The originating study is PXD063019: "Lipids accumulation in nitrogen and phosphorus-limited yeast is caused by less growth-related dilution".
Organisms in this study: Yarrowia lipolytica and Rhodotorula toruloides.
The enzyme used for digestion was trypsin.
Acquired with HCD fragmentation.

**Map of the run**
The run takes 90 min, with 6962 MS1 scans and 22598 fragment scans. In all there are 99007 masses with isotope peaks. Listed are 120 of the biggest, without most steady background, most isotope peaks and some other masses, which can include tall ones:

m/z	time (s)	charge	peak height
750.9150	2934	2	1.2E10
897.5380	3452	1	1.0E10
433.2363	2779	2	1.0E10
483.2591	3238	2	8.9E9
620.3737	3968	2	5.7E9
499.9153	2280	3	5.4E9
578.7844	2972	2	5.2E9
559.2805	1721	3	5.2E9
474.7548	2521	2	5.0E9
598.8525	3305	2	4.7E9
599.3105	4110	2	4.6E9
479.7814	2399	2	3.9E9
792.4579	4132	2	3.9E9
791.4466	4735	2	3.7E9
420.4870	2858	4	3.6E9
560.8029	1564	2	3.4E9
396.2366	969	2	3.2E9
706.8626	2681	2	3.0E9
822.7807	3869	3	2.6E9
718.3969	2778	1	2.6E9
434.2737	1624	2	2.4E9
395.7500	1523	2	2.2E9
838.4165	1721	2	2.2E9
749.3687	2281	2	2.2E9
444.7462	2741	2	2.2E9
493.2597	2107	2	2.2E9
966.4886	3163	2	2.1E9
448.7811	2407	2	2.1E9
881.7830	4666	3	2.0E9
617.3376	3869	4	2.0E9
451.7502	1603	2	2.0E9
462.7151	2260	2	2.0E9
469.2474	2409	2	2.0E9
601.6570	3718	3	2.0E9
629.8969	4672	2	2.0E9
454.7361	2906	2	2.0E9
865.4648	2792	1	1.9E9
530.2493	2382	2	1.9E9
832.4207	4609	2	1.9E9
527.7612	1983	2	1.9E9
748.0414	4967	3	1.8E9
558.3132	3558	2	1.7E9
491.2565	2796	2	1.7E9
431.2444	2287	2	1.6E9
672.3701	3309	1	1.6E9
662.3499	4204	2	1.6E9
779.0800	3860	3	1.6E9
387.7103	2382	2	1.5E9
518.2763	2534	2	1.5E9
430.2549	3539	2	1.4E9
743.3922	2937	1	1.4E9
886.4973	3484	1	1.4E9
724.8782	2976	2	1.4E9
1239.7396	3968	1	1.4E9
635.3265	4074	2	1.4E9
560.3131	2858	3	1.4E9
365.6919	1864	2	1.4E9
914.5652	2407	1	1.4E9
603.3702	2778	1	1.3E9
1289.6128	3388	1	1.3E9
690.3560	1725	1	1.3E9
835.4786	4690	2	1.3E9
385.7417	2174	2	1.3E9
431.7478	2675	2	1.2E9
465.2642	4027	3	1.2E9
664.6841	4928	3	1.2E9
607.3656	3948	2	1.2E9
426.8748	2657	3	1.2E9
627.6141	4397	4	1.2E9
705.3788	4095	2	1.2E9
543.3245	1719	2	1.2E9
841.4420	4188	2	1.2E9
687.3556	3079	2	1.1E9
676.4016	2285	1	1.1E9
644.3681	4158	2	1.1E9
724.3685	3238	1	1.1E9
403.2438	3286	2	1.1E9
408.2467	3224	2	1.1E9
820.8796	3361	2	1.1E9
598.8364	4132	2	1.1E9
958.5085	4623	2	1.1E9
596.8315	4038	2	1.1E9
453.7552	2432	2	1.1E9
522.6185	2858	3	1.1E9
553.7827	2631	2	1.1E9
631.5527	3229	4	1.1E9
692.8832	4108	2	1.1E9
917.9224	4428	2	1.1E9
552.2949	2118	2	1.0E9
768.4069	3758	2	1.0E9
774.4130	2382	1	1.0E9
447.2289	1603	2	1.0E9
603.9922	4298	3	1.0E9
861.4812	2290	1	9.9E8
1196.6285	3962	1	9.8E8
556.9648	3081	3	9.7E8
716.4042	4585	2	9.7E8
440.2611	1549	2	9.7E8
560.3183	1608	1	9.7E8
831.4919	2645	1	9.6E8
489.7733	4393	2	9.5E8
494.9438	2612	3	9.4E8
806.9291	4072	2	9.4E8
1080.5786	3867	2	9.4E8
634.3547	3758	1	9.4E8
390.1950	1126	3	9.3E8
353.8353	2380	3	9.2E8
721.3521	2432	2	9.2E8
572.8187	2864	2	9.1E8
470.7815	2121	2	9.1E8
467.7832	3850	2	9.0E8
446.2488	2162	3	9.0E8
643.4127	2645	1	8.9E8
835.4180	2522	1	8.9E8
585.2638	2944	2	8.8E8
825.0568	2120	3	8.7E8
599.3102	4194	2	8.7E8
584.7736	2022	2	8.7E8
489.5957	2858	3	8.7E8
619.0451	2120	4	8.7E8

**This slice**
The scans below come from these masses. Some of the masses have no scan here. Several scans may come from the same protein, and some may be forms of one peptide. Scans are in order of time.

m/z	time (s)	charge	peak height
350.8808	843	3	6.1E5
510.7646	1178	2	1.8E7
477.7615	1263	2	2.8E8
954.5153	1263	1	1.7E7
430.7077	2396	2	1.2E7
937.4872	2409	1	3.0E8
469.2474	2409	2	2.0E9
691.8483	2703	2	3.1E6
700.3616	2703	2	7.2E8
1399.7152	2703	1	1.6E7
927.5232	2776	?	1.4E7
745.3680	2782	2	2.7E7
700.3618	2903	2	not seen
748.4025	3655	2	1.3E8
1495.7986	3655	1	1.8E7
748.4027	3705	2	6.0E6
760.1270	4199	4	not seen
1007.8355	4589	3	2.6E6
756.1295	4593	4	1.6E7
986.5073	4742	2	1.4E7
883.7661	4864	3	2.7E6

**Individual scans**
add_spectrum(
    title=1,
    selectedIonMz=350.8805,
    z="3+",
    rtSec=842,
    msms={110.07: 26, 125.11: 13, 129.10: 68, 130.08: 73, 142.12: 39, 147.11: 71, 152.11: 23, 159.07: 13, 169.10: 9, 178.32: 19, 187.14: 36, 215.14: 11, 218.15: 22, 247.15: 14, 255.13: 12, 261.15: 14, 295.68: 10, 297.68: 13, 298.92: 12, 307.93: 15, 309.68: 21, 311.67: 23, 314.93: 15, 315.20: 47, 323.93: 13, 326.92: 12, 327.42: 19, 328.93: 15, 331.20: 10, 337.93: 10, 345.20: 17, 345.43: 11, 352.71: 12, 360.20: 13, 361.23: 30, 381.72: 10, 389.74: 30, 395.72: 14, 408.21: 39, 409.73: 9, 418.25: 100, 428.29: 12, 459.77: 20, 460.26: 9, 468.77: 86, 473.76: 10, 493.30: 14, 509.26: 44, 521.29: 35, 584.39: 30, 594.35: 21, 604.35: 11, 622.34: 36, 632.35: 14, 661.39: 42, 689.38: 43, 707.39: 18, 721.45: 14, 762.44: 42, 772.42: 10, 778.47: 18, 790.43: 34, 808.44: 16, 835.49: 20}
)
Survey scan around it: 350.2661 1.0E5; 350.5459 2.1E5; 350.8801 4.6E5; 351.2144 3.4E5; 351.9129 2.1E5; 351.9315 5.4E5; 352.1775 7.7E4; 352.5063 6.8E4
What it could be:
* LTGGHRLPAK at M+1 | 99%
Source protein: RHTO0S15e04962g1_1 (RHTO0S_15e04962g, A0A061BLT7)
Peak identities: y1 at 147.11, y2 at 218.15, y3 at 315.20, y4 at 428.29, y5 at 584.39, y6 at 721.45, y6^2 at 361.23, y7 at 778.47, y7^2 at 389.74, y8 at 835.49, y8^2 at 418.25, y9^2 at 468.77, b2 at 215.14, b6 at 622.34, b6^2 at 311.67, y1-18 at 129.10, y1-17 at 130.08, y6-17^2 at 352.71, y8-17^2 at 409.73, y9-18^2 at 459.77, y9-17^2 at 460.26, a2 at 187.14, a6 at 594.35, TG internal at 159.07, PA internal at 169.10, GGHR internal at 408.21, Imm-H at 110.07

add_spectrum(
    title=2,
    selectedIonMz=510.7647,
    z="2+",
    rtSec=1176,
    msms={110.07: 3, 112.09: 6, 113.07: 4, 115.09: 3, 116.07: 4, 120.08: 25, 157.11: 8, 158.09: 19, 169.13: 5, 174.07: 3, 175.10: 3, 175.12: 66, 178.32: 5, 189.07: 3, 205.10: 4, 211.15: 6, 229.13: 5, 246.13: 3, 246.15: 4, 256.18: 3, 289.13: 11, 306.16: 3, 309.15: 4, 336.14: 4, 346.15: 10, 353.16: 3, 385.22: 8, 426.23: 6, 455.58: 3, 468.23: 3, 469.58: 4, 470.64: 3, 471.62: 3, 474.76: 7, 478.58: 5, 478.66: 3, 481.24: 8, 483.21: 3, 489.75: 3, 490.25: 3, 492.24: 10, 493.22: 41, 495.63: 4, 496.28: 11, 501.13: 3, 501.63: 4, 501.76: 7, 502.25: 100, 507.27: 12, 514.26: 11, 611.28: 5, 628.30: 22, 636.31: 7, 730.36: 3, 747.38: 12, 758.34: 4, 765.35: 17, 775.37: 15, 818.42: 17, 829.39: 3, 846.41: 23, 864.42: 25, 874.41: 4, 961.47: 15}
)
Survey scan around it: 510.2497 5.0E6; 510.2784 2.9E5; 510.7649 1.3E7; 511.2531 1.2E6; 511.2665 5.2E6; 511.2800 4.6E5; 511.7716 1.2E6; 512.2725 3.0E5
What it could be:
* RVEENFAR | 99%
Source protein: DASH complex subunit ASK1 (FGENESH: predicted gene_1.450, A0A0K3C4M6)
Peak identities: y1 at 175.12, y2 at 246.15, y4 at 507.27, y5 at 636.31, y6 at 765.35, y7 at 864.42, b2 at 256.18, b3 at 385.22, b4 at 514.26, b5 at 628.30, b6 at 775.37, b7 at 846.41, y1-18 at 157.11, y1-17 at 158.09, y2-17 at 229.13, y4-17 at 490.25, b5-17 at 611.28, b6-17 at 758.34, b7-17 at 829.39, a6 at 747.38, a7 at 818.42, parent-18^2 at 501.76, parent-17^2 at 502.25, Imm-R-17 at 112.09, Imm-F at 120.08

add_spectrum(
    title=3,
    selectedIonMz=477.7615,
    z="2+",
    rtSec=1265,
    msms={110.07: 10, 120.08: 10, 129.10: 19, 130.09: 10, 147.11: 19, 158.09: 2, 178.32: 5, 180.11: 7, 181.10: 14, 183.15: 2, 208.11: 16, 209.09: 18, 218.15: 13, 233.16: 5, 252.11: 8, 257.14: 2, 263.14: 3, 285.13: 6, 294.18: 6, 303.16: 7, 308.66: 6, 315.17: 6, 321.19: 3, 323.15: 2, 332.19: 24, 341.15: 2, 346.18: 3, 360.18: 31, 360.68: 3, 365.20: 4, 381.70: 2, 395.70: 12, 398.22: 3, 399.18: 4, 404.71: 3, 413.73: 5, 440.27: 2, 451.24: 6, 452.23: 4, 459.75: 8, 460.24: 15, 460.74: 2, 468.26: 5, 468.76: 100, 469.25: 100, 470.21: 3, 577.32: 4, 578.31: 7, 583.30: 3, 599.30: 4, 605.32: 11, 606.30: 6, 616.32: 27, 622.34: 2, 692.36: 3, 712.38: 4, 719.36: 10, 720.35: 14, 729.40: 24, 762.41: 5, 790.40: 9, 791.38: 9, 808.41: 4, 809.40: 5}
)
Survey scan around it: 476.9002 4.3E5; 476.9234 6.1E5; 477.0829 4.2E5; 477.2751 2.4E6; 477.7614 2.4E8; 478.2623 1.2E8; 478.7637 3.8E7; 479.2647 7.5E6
What it could be:
* QPLFHNAK | 99%
Source protein: Small ribosomal subunit protein uS17 (AAT19DRAFT_13898, A0A2T0AA83)
Peak identities: y1 at 147.11, y2 at 218.15, y3 at 332.19, y4 at 469.25, y5 at 616.32, y5^2 at 308.66, y6 at 729.40, y6^2 at 365.20, y7^2 at 413.73, b7 at 808.41, b7^2 at 404.71, y1-18 at 129.10, y1-17 at 130.09, y3-17 at 315.17, y4-18 at 451.24, y4-17 at 452.23, y5-17 at 599.30, y6-17 at 712.38, b2-18 at 208.11, b2-17 at 209.09, b3-18 at 321.19, b4-18 at 468.26, b5-18 at 605.32, b5-17 at 606.30, b5-18^2 at 303.16, b6-18 at 719.36, b6-17 at 720.35, b6-18^2 at 360.18, b6-17^2 at 360.68, b7-18 at 790.40, b7-17 at 791.38, b7-18^2 at 395.70, parent-18^2 at 468.76, HN internal at 252.11, FH-28 internal at 257.14, FH internal at 285.13, HNA internal at 323.15, LFH internal at 398.22, FHN internal at 399.18, FHNA internal at 470.21, Imm-H at 110.07, Imm-F at 120.08

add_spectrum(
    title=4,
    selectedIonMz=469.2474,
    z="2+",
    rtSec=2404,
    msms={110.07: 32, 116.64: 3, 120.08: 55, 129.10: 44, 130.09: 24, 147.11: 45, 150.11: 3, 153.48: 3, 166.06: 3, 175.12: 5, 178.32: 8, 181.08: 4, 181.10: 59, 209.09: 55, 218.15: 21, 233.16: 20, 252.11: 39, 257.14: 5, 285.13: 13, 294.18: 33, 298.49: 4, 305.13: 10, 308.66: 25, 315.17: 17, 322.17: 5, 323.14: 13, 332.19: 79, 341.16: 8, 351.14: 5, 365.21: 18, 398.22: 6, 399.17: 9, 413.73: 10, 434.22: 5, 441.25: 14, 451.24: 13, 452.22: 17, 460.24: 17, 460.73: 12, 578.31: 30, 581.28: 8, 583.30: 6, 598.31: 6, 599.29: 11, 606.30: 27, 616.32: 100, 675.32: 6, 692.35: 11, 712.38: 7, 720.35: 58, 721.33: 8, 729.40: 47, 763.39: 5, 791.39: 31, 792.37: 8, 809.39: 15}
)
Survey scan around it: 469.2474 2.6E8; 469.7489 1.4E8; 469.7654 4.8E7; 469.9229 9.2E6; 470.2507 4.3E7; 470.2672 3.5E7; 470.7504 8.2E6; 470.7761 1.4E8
Relative to scan 3, this peptide measures about 17.03 Da lighter. Recurring here: that scan's y1, y2, y3, y5, y5^2, y6, y6^2 and y7^2. Moved by the same mass: that scan's b7 to 791.39.
What it could be:
* (pyro)-QPLFHNAK | 99%
Source protein: Small ribosomal subunit protein uS17 (AAT19DRAFT_13898, A0A2T0AA83)
Peak identities: y1 at 147.11, y2 at 218.15, y3 at 332.19, y5 at 616.32, y5^2 at 308.66, y6 at 729.40, y6^2 at 365.21, y7^2 at 413.73, b2 at 209.09, b3 at 322.17, b5 at 606.30, b6 at 720.35, b7 at 791.39, y1-18 at 129.10, y1-17 at 130.09, y3-17 at 315.17, y4-18 at 451.24, y5-17 at 599.29, y6-17 at 712.38, a2 at 181.10, a3 at 294.18, a5 at 578.31, a6 at 692.35, a7 at 763.39, parent-18^2 at 460.24, parent-17^2 at 460.73, HN internal at 252.11, FH-28 internal at 257.14, FH internal at 285.13, HNA internal at 323.14, LFH internal at 398.22, Imm-H at 110.07, Imm-F at 120.08

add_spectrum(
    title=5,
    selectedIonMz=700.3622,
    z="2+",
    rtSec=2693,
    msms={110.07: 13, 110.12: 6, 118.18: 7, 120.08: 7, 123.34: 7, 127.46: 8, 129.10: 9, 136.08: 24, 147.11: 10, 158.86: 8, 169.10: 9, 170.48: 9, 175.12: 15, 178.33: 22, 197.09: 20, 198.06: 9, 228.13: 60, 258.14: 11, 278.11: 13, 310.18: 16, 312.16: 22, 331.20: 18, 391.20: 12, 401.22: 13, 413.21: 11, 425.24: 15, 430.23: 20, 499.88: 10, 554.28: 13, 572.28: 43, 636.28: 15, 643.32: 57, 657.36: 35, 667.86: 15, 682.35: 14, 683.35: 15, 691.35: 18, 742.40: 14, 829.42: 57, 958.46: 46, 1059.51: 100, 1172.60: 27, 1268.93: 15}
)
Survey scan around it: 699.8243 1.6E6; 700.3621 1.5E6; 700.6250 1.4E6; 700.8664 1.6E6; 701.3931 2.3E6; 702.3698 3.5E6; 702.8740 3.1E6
What it could be:
* LNITESVAGNPER | 99%
Source protein: BY PROTMAP: gi|472588468|gb|EMS25940.1| poly(RC)-binding protein 2/3/4 [Rhodosporidium toruloides NP11] gi|647396260|emb|CDR38284.1| RHTO0S03e07580g1_1 [Rhodosporidium toruloides] (FGENESH: predicted gene_1.556, A0A0K3C869)
Peak identities: y1 at 175.12, y3 at 401.22, y5 at 572.28, y6 at 643.32, y7 at 742.40, y8 at 829.42, y9 at 958.46, y10 at 1059.51, y11 at 1172.60, b2 at 228.13, b4-17 at 425.24, b5-17 at 554.28, SVA internal at 258.14

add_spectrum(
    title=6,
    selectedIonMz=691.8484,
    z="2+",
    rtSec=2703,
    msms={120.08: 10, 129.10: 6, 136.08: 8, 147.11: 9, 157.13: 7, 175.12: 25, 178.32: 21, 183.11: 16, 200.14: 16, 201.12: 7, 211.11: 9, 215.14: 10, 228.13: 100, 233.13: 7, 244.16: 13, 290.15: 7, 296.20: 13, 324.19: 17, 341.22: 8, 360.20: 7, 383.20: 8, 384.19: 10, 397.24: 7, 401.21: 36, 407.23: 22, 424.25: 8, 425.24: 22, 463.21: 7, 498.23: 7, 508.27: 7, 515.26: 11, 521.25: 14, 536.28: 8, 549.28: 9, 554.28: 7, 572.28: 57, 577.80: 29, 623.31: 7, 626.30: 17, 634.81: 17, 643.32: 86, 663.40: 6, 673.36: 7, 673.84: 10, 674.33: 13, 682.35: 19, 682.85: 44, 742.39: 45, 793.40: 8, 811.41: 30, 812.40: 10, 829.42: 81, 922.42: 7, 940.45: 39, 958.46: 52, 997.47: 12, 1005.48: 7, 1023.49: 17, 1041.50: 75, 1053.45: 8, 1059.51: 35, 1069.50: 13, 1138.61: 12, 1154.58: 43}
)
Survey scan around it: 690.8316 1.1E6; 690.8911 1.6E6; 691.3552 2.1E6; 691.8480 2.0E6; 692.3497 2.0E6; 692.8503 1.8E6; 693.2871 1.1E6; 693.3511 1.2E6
What it could be:
* LN(-nh3)ITESVAGNPER | 25%
Source protein: BY PROTMAP: gi|472588468|gb|EMS25940.1| poly(RC)-binding protein 2/3/4 [Rhodosporidium toruloides NP11] gi|647396260|emb|CDR38284.1| RHTO0S03e07580g1_1 [Rhodosporidium toruloides] (FGENESH: predicted gene_1.556, A0A0K3C869), if the peptide is right
Peak identities: y1 at 175.12, y3 at 401.21, y4 at 515.26, y5 at 572.28, y6 at 643.32, y7 at 742.39, y8 at 829.42, y9 at 958.46, y10 at 1059.51, b2 at 211.11, b3 at 324.19, b4 at 425.24, b5 at 554.28, y3-18 at 383.20, y3-17 at 384.19, y4-17 at 498.23, y6-17 at 626.30, y8-17 at 812.40, y9-18 at 940.45, y10-18 at 1041.50, y10-18^2 at 521.25, y11-18 at 1154.58, y11-18^2 at 577.80, b4-18 at 407.23, b5-18 at 536.28, b6-18 at 623.31, b8-18 at 793.40, a2 at 183.11, a3 at 296.20, a4 at 397.24, parent-18^2 at 682.85, IT internal at 215.14, VAG internal at 228.13

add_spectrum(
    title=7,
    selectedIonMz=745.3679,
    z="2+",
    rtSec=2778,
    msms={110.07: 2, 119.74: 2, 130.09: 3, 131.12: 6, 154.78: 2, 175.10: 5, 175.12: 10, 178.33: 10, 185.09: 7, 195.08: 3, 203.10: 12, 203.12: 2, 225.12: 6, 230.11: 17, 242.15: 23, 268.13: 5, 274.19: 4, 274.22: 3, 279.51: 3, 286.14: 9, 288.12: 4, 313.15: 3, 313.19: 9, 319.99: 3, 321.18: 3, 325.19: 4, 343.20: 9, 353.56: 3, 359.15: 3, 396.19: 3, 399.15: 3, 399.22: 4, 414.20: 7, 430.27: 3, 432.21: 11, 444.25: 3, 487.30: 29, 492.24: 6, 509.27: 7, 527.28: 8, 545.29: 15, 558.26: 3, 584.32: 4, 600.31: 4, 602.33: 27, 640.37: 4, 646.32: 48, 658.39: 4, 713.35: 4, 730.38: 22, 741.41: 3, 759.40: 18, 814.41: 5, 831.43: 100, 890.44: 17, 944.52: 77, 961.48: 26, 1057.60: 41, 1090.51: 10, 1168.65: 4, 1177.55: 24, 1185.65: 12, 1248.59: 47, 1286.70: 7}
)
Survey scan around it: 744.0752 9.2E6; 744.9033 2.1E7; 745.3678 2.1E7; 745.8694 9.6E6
What it could be:
* LQASEAMLPGSTER | 99%
Source protein: BY PROTMAP: gi|472588468|gb|EMS25940.1| poly(RC)-binding protein 2/3/4 [Rhodosporidium toruloides NP11] gi|647396260|emb|CDR38284.1| RHTO0S03e07580g1_1 [Rhodosporidium toruloides] (FGENESH: predicted gene_1.556, A0A0K3C869)
Peak identities: y1 at 175.12, y4 at 492.24, y6 at 646.32, y7 at 759.40, y8 at 890.44, y9 at 961.48, y10 at 1090.51, y11 at 1177.55, y12 at 1248.59, b2 at 242.15, b3 at 313.19, b2-17 at 225.12, ASE internal at 288.12

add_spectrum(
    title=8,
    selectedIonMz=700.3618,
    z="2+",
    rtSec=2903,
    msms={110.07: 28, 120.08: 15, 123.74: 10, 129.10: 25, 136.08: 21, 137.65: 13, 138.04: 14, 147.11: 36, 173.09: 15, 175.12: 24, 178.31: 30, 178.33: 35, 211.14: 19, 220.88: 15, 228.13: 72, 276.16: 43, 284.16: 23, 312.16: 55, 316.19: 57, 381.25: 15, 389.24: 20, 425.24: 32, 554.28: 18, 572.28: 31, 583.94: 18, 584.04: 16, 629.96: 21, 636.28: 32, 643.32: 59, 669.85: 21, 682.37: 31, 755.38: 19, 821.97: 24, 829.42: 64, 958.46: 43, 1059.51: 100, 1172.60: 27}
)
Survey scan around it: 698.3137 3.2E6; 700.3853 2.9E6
Same precursor as scan 5, but 4 min later. Recurring here: that scan's b2, y1, y5, y6, y8, y9, y10 and y11.
What it could be:
* LNITESVAGNPER | 99%
Source protein: BY PROTMAP: gi|472588468|gb|EMS25940.1| poly(RC)-binding protein 2/3/4 [Rhodosporidium toruloides NP11] gi|647396260|emb|CDR38284.1| RHTO0S03e07580g1_1 [Rhodosporidium toruloides] (FGENESH: predicted gene_1.556, A0A0K3C869)
Peak identities: y1 at 175.12, y5 at 572.28, y6 at 643.32, y8 at 829.42, y9 at 958.46, y10 at 1059.51, y11 at 1172.60, b2 at 228.13, b4-17 at 425.24, b5-17 at 554.28

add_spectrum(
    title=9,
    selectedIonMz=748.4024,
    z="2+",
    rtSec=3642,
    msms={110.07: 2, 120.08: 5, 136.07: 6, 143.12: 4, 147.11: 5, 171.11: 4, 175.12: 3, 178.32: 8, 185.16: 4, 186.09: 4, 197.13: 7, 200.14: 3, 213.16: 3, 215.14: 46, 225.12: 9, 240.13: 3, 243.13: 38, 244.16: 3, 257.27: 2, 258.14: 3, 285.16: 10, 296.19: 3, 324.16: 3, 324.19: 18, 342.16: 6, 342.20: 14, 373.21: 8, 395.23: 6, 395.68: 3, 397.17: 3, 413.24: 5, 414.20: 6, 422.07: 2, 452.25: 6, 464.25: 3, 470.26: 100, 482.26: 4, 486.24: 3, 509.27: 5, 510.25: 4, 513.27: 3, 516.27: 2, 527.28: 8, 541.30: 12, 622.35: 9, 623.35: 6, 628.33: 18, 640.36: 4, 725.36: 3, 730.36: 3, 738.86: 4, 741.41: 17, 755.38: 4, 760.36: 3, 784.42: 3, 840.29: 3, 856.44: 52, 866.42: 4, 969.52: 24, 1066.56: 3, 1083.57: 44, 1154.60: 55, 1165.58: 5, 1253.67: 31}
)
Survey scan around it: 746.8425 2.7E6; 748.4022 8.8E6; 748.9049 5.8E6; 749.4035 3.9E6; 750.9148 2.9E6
What it could be:
* EIVANIDLSAPPEK | 99%
Source protein: Tyrosine aminotransferase (AAT19DRAFT_16065, A0A2T0A5M2)
Peak identities: y1 at 147.11, y3 at 373.21, y4 at 470.26, y5 at 541.30, y6 at 628.33, y7 at 741.41, y8 at 856.44, y9 at 969.52, y10 at 1083.57, y11 at 1154.60, y12 at 1253.67, b2 at 243.13, b3 at 342.20, b4 at 413.24, b5 at 527.28, b6 at 640.36, y2-18 at 258.14, y4-18 at 452.25, b2-18 at 225.12, b3-18 at 324.19, b4-18 at 395.23, b5-18 at 509.27, b5-17 at 510.25, b6-18 at 622.35, b6-17 at 623.35, a2 at 215.14, VA-28 internal at 143.12, VA internal at 171.11, IV-28 internal at 185.16, AN internal at 186.09, IV internal at 213.16, VAN internal at 285.16, PPE internal at 324.16, ANID internal at 414.20

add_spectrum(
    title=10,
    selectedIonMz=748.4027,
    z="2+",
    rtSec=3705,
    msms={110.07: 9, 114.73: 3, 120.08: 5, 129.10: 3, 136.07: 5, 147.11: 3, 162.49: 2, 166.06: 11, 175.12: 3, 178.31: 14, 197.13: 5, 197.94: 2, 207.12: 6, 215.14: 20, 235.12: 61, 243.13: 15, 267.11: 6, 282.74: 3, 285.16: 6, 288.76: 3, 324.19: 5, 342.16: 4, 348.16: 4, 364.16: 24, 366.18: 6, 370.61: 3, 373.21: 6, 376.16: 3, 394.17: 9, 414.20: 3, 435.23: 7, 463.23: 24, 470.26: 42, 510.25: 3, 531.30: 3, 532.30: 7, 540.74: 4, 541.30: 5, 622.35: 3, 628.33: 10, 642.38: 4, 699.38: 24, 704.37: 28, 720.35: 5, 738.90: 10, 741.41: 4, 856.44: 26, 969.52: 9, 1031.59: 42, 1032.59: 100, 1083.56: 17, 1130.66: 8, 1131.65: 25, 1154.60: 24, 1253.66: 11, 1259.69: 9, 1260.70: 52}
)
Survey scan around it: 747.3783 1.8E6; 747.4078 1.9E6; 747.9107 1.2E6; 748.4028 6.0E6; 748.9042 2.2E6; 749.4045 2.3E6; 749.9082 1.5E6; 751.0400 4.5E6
The same precursor as scan 9. Recurring here: scan 9's y5, y6, y7, y8, y9, y10, y11 and y12.
What it could be:
* EIVANIDLSAPPEK | 99%
Source protein: Tyrosine aminotransferase (AAT19DRAFT_16065, A0A2T0A5M2)
Peak identities: y1 at 147.11, y3 at 373.21, y4 at 470.26, y5 at 541.30, y6 at 628.33, y7 at 741.41, y8 at 856.44, y9 at 969.52, y10 at 1083.56, y11 at 1154.60, y12 at 1253.66, b2 at 243.13, y1-18 at 129.10, b3-18 at 324.19, b5-17 at 510.25, b6-18 at 622.35, a2 at 215.14, VAN internal at 285.16, ANID internal at 414.20

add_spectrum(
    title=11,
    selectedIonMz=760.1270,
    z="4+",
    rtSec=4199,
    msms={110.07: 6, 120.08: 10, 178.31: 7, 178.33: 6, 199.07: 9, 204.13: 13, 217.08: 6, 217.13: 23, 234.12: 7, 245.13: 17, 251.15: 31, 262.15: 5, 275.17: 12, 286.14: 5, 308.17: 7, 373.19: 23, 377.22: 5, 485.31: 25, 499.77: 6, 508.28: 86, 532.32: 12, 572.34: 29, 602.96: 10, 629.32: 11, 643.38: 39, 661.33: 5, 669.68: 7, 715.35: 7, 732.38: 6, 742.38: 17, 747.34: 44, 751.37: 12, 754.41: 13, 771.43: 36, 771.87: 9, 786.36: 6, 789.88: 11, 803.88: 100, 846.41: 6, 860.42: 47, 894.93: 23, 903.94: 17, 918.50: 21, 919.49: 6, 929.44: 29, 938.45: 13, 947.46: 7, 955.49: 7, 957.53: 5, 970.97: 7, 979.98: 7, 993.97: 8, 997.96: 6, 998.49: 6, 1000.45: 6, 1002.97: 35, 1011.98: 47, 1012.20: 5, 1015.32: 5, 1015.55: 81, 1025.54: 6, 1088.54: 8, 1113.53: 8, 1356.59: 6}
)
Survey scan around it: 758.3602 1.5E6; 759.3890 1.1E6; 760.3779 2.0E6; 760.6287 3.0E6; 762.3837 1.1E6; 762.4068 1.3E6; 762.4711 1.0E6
What it could be:
* LHGLSDM(ox)ETLHGGELLSSEPFQASPLAGK | 99%
Source protein: DASH complex subunit ASK1 (FGENESH: predicted gene_1.450, A0A0K3C4M6)
Peak identities: y2 at 204.13, y3 at 275.17, y5 at 485.31, y6 at 572.34, y7 at 643.38, y8 at 771.43, y9 at 918.50, y10 at 1015.55, b2 at 251.15, b3 at 308.17, b5 at 508.28, b9 at 1000.45, b10 at 1113.53, b14^2 at 747.34, b15^2 at 803.88, b16^2 at 860.42, b17^2 at 903.94, b17^3 at 602.96, b18^2 at 947.46, b19^2 at 1011.98, y8-17 at 754.41, y8-18^2 at 377.22, y10-17^2 at 499.77, b17-18^2 at 894.93, b18-18^2 at 938.45, b19-18^2 at 1002.97, SE-18 internal at 199.07, SE internal at 217.08, PF-28 internal at 217.13, PF internal at 245.13, PFQ internal at 373.19, Imm-H at 110.07, Imm-F at 120.08

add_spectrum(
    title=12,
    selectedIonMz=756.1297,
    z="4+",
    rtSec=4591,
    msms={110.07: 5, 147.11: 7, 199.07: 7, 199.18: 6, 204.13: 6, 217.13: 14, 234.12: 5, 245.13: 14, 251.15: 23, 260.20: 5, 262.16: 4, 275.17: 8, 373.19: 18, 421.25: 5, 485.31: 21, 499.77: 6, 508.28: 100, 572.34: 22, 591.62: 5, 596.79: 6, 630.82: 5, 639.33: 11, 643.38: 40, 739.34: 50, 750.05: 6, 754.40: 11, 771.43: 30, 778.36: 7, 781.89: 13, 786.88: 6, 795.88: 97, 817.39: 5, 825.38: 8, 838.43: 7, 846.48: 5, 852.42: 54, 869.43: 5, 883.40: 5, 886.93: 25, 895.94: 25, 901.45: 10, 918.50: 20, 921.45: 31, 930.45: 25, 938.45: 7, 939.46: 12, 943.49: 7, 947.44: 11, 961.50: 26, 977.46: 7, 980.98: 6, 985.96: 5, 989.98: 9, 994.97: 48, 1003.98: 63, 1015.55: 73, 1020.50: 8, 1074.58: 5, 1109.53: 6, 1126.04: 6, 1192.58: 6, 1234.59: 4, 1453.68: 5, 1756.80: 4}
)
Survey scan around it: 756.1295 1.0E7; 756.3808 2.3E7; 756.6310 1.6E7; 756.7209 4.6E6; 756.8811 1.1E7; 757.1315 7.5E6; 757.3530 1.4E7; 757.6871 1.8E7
Relative to scan 11, the neutral mass is about 15.99 Da lighter. The peaks in common include scan 11's y2, y3, y5, y6, y7, y8, y9 and y10. Shifted by that mass, divided by the ion's charge: that scan's b14^2 to 739.34, b15^2 to 795.88, b16^2 to 852.42, b17^2 to 895.94, b18^2 to 939.46.
What it could be:
* LHGLSDMETLHGGELLSSEPFQASPLAGK | 99%
Source protein: DASH complex subunit ASK1 (FGENESH: predicted gene_1.450, A0A0K3C4M6)
Peak identities: y1 at 147.11, y2 at 204.13, y3 at 275.17, y5 at 485.31, y6 at 572.34, y7 at 643.38, y8 at 771.43, y9 at 918.50, y10 at 1015.55, b2 at 251.15, b4 at 421.25, b5 at 508.28, b8 at 883.40, b11 at 1234.59, b14^2 at 739.34, b15^2 at 795.88, b16^2 at 852.42, b17^2 at 895.94, b18^2 at 939.46, b19^2 at 1003.98, b21^2 at 1126.04, b23^3 at 817.39, y8-17 at 754.40, y10-17^2 at 499.77, b15-18^2 at 786.88, b17-18^2 at 886.93, b18-18^2 at 930.45, b19-18^2 at 994.97, PF-28 internal at 217.13, PF internal at 245.13, PFQ internal at 373.19, Imm-H at 110.07

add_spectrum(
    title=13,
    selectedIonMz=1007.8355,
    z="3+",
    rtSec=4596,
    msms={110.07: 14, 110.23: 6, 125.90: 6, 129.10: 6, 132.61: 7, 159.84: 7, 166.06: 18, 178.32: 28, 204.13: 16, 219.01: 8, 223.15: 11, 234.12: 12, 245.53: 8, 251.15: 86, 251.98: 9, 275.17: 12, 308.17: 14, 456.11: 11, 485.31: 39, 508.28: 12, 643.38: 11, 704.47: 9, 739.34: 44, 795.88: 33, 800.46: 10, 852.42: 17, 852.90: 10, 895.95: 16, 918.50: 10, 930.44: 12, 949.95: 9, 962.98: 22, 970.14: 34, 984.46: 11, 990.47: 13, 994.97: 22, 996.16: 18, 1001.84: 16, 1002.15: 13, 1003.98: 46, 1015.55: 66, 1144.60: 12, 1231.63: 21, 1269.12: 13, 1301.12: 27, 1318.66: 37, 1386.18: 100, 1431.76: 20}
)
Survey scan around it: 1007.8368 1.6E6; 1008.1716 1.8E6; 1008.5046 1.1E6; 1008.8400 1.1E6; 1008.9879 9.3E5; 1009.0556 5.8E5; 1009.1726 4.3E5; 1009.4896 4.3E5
The same neutral mass as scan 12, at another charge and at about the same time. Shared peaks include that scan's b17^2, b19^2, y2, y3, y5, y7, y9 and y10.
What it could be:
* LHGLSDMETLHGGELLSSEPFQASPLAGK | 99%
Source protein: DASH complex subunit ASK1 (FGENESH: predicted gene_1.450, A0A0K3C4M6)
Peak identities: y2 at 204.13, y3 at 275.17, y5 at 485.31, y7 at 643.38, y9 at 918.50, y10 at 1015.55, y11 at 1144.60, y12 at 1231.63, y13 at 1318.66, y14 at 1431.76, y19^2 at 962.98, y25^2 at 1301.12, y27^2 at 1386.18, y28^3 at 970.14, b2 at 251.15, b3 at 308.17, b5 at 508.28, b9 at 984.46, b14^2 at 739.34, b15^2 at 795.88, b16^2 at 852.42, b17^2 at 895.95, b19^2 at 1003.98, b24^2 at 1269.12, y1-18 at 129.10, b18-18^2 at 930.44, b19-18^2 at 994.97, a2 at 223.15, parent-18^3 at 1001.84, parent-17^3 at 1002.15, Imm-H at 110.07

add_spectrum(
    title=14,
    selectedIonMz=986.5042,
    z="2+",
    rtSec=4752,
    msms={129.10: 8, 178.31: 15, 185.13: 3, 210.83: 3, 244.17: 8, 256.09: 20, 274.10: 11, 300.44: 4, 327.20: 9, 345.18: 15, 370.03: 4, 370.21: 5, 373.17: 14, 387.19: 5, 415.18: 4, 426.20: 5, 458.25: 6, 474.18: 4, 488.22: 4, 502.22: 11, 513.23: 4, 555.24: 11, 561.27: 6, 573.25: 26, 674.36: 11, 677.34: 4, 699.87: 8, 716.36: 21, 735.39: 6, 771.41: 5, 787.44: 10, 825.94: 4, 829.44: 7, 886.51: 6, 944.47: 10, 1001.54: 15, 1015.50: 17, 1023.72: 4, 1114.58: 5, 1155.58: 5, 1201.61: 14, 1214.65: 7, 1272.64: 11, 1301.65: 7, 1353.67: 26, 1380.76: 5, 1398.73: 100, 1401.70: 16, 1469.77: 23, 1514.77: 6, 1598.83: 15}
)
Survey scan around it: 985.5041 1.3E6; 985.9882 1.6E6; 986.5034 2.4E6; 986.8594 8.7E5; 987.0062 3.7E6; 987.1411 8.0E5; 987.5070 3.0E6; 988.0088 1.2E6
What it could be:
* IVNMIEASVADLPGGVDGSK | 99%
Source protein: non-specific serine/threonine protein kinase (FGENESH: predicted gene_1.596, A0A0K3C8B4)
Peak identities: y8 at 716.36, y9 at 829.44, y10 at 944.47, y11 at 1015.50, y12 at 1114.58, y13 at 1201.61, y14 at 1272.64, y15 at 1401.70, y16 at 1514.77, b3 at 327.20, b4 at 458.25, b7 at 771.41, y1-18 at 129.10, SVAD internal at 373.17, EASV internal at 387.19

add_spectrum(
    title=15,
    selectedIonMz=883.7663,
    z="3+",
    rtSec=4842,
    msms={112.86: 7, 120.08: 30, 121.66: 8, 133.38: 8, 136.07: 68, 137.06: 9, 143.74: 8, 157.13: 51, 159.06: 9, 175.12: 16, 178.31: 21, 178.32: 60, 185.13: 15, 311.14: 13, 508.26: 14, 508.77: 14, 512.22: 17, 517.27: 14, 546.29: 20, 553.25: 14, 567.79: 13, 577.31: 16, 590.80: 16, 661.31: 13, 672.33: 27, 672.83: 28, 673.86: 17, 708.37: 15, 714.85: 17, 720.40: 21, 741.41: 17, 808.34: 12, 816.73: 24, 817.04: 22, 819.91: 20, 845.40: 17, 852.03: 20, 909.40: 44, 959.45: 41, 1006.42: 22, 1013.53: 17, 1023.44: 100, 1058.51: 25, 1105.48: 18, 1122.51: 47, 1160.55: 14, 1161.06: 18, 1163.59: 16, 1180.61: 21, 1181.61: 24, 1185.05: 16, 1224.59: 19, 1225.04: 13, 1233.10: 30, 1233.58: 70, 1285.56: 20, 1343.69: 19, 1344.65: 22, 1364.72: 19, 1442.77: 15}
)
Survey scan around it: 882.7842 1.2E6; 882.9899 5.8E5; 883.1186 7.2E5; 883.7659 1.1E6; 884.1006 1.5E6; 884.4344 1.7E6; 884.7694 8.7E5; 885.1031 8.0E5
What it could be:
* ALPSILAHTPESFYVNTM(ox)DELER | 90%
Source protein: Tyrosine aminotransferase (AAT19DRAFT_16065, A0A2T0A5M2)
Peak identities: y1 at 175.12, y4 at 546.29, y5 at 661.31, y6 at 808.34, y7 at 909.40, y8 at 1023.44, y8^2 at 512.22, y9 at 1122.51, y10 at 1285.56, y21^2 at 1233.10, b2 at 185.13, b13 at 1364.72, y7-64 at 845.40, y8-64 at 959.45, y8-17 at 1006.42, y9-64 at 1058.51, y9-17 at 1105.48, y9-17^2 at 553.25, y21-17^2 at 1224.59, b13-18^2 at 673.86, a2 at 157.13, FY internal at 311.14, Imm-F at 120.08, Imm-Y at 136.07

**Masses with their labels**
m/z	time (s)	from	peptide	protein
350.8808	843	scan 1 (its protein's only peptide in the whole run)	LTGGHRLPAK at M+1	RHTO0S15e04962g1_1 (A0A061BLT7) (rests on one peptide)
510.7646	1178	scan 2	RVEENFAR	DASH complex subunit ASK1 (A0A0K3C4M6)
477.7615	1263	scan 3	QPLFHNAK	Small ribosomal subunit protein uS17 (A0A2T0AA83)
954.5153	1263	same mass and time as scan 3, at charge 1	QPLFHNAK	Small ribosomal subunit protein uS17 (A0A2T0AA83)
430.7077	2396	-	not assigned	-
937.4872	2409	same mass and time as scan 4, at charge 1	(pyro)-QPLFHNAK	Small ribosomal subunit protein uS17 (A0A2T0AA83)
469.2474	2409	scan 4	(pyro)-QPLFHNAK	Small ribosomal subunit protein uS17 (A0A2T0AA83)
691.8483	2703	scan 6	LN(-nh3)ITESVAGNPER (only a guess)	BY PROTMAP: gi|472588468|gb|EMS25940.1| poly(RC)-binding protein 2/3/4 [Rhodosporidium toruloides NP11] gi|647396260|emb|CDR38284.1| RHTO0S03e07580g1_1 [Rhodosporidium toruloides] (A0A0K3C869), if the peptide is right
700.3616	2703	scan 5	LNITESVAGNPER	BY PROTMAP: gi|472588468|gb|EMS25940.1| poly(RC)-binding protein 2/3/4 [Rhodosporidium toruloides NP11] gi|647396260|emb|CDR38284.1| RHTO0S03e07580g1_1 [Rhodosporidium toruloides] (A0A0K3C869)
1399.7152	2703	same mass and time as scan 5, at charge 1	LNITESVAGNPER	BY PROTMAP: gi|472588468|gb|EMS25940.1| poly(RC)-binding protein 2/3/4 [Rhodosporidium toruloides NP11] gi|647396260|emb|CDR38284.1| RHTO0S03e07580g1_1 [Rhodosporidium toruloides] (A0A0K3C869)
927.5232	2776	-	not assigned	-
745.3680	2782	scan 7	LQASEAMLPGSTER	BY PROTMAP: gi|472588468|gb|EMS25940.1| poly(RC)-binding protein 2/3/4 [Rhodosporidium toruloides NP11] gi|647396260|emb|CDR38284.1| RHTO0S03e07580g1_1 [Rhodosporidium toruloides] (A0A0K3C869)
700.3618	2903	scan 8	LNITESVAGNPER	BY PROTMAP: gi|472588468|gb|EMS25940.1| poly(RC)-binding protein 2/3/4 [Rhodosporidium toruloides NP11] gi|647396260|emb|CDR38284.1| RHTO0S03e07580g1_1 [Rhodosporidium toruloides] (A0A0K3C869)
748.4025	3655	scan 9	EIVANIDLSAPPEK	Tyrosine aminotransferase (A0A2T0A5M2)
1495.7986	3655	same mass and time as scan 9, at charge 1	EIVANIDLSAPPEK	Tyrosine aminotransferase (A0A2T0A5M2)
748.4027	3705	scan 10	EIVANIDLSAPPEK	Tyrosine aminotransferase (A0A2T0A5M2)
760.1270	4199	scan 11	LHGLSDM(ox)ETLHGGELLSSEPFQASPLAGK	DASH complex subunit ASK1 (A0A0K3C4M6)
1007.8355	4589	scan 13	LHGLSDMETLHGGELLSSEPFQASPLAGK	DASH complex subunit ASK1 (A0A0K3C4M6)
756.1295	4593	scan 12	LHGLSDMETLHGGELLSSEPFQASPLAGK	DASH complex subunit ASK1 (A0A0K3C4M6)
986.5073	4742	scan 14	IVNMIEASVADLPGGVDGSK	non-specific serine/threonine protein kinase (A0A0K3C8B4)
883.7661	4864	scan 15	ALPSILAHTPESFYVNTM(ox)DELER	Tyrosine aminotransferase (A0A2T0A5M2)

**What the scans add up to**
- Scans 2, 11, 12 and 13: 2 peptides of DASH complex subunit ASK1 (FGENESH: predicted gene_1.450, A0A0K3C4M6). These scans cover residues 50-57 and 660-688 of its 691 residues.
- Scans 5, 7 and 8: 2 peptides of BY PROTMAP: gi|472588468|gb|EMS25940.1| poly(RC)-binding protein 2/3/4 [Rhodosporidium toruloides NP11] gi|647396260|emb|CDR38284.1| RHTO0S03e07580g1_1 [Rhodosporidium toruloides] (FGENESH: predicted gene_1.556, A0A0K3C869). These scans cover residues 135-147 and 218-231 of its 379 residues. Scan 6 may belong here too.
- Scans 9, 10 and 15: 2 peptides of Tyrosine aminotransferase (AAT19DRAFT_16065, A0A2T0A5M2). These scans cover residues 40-53 and 333-355 of its 450 residues.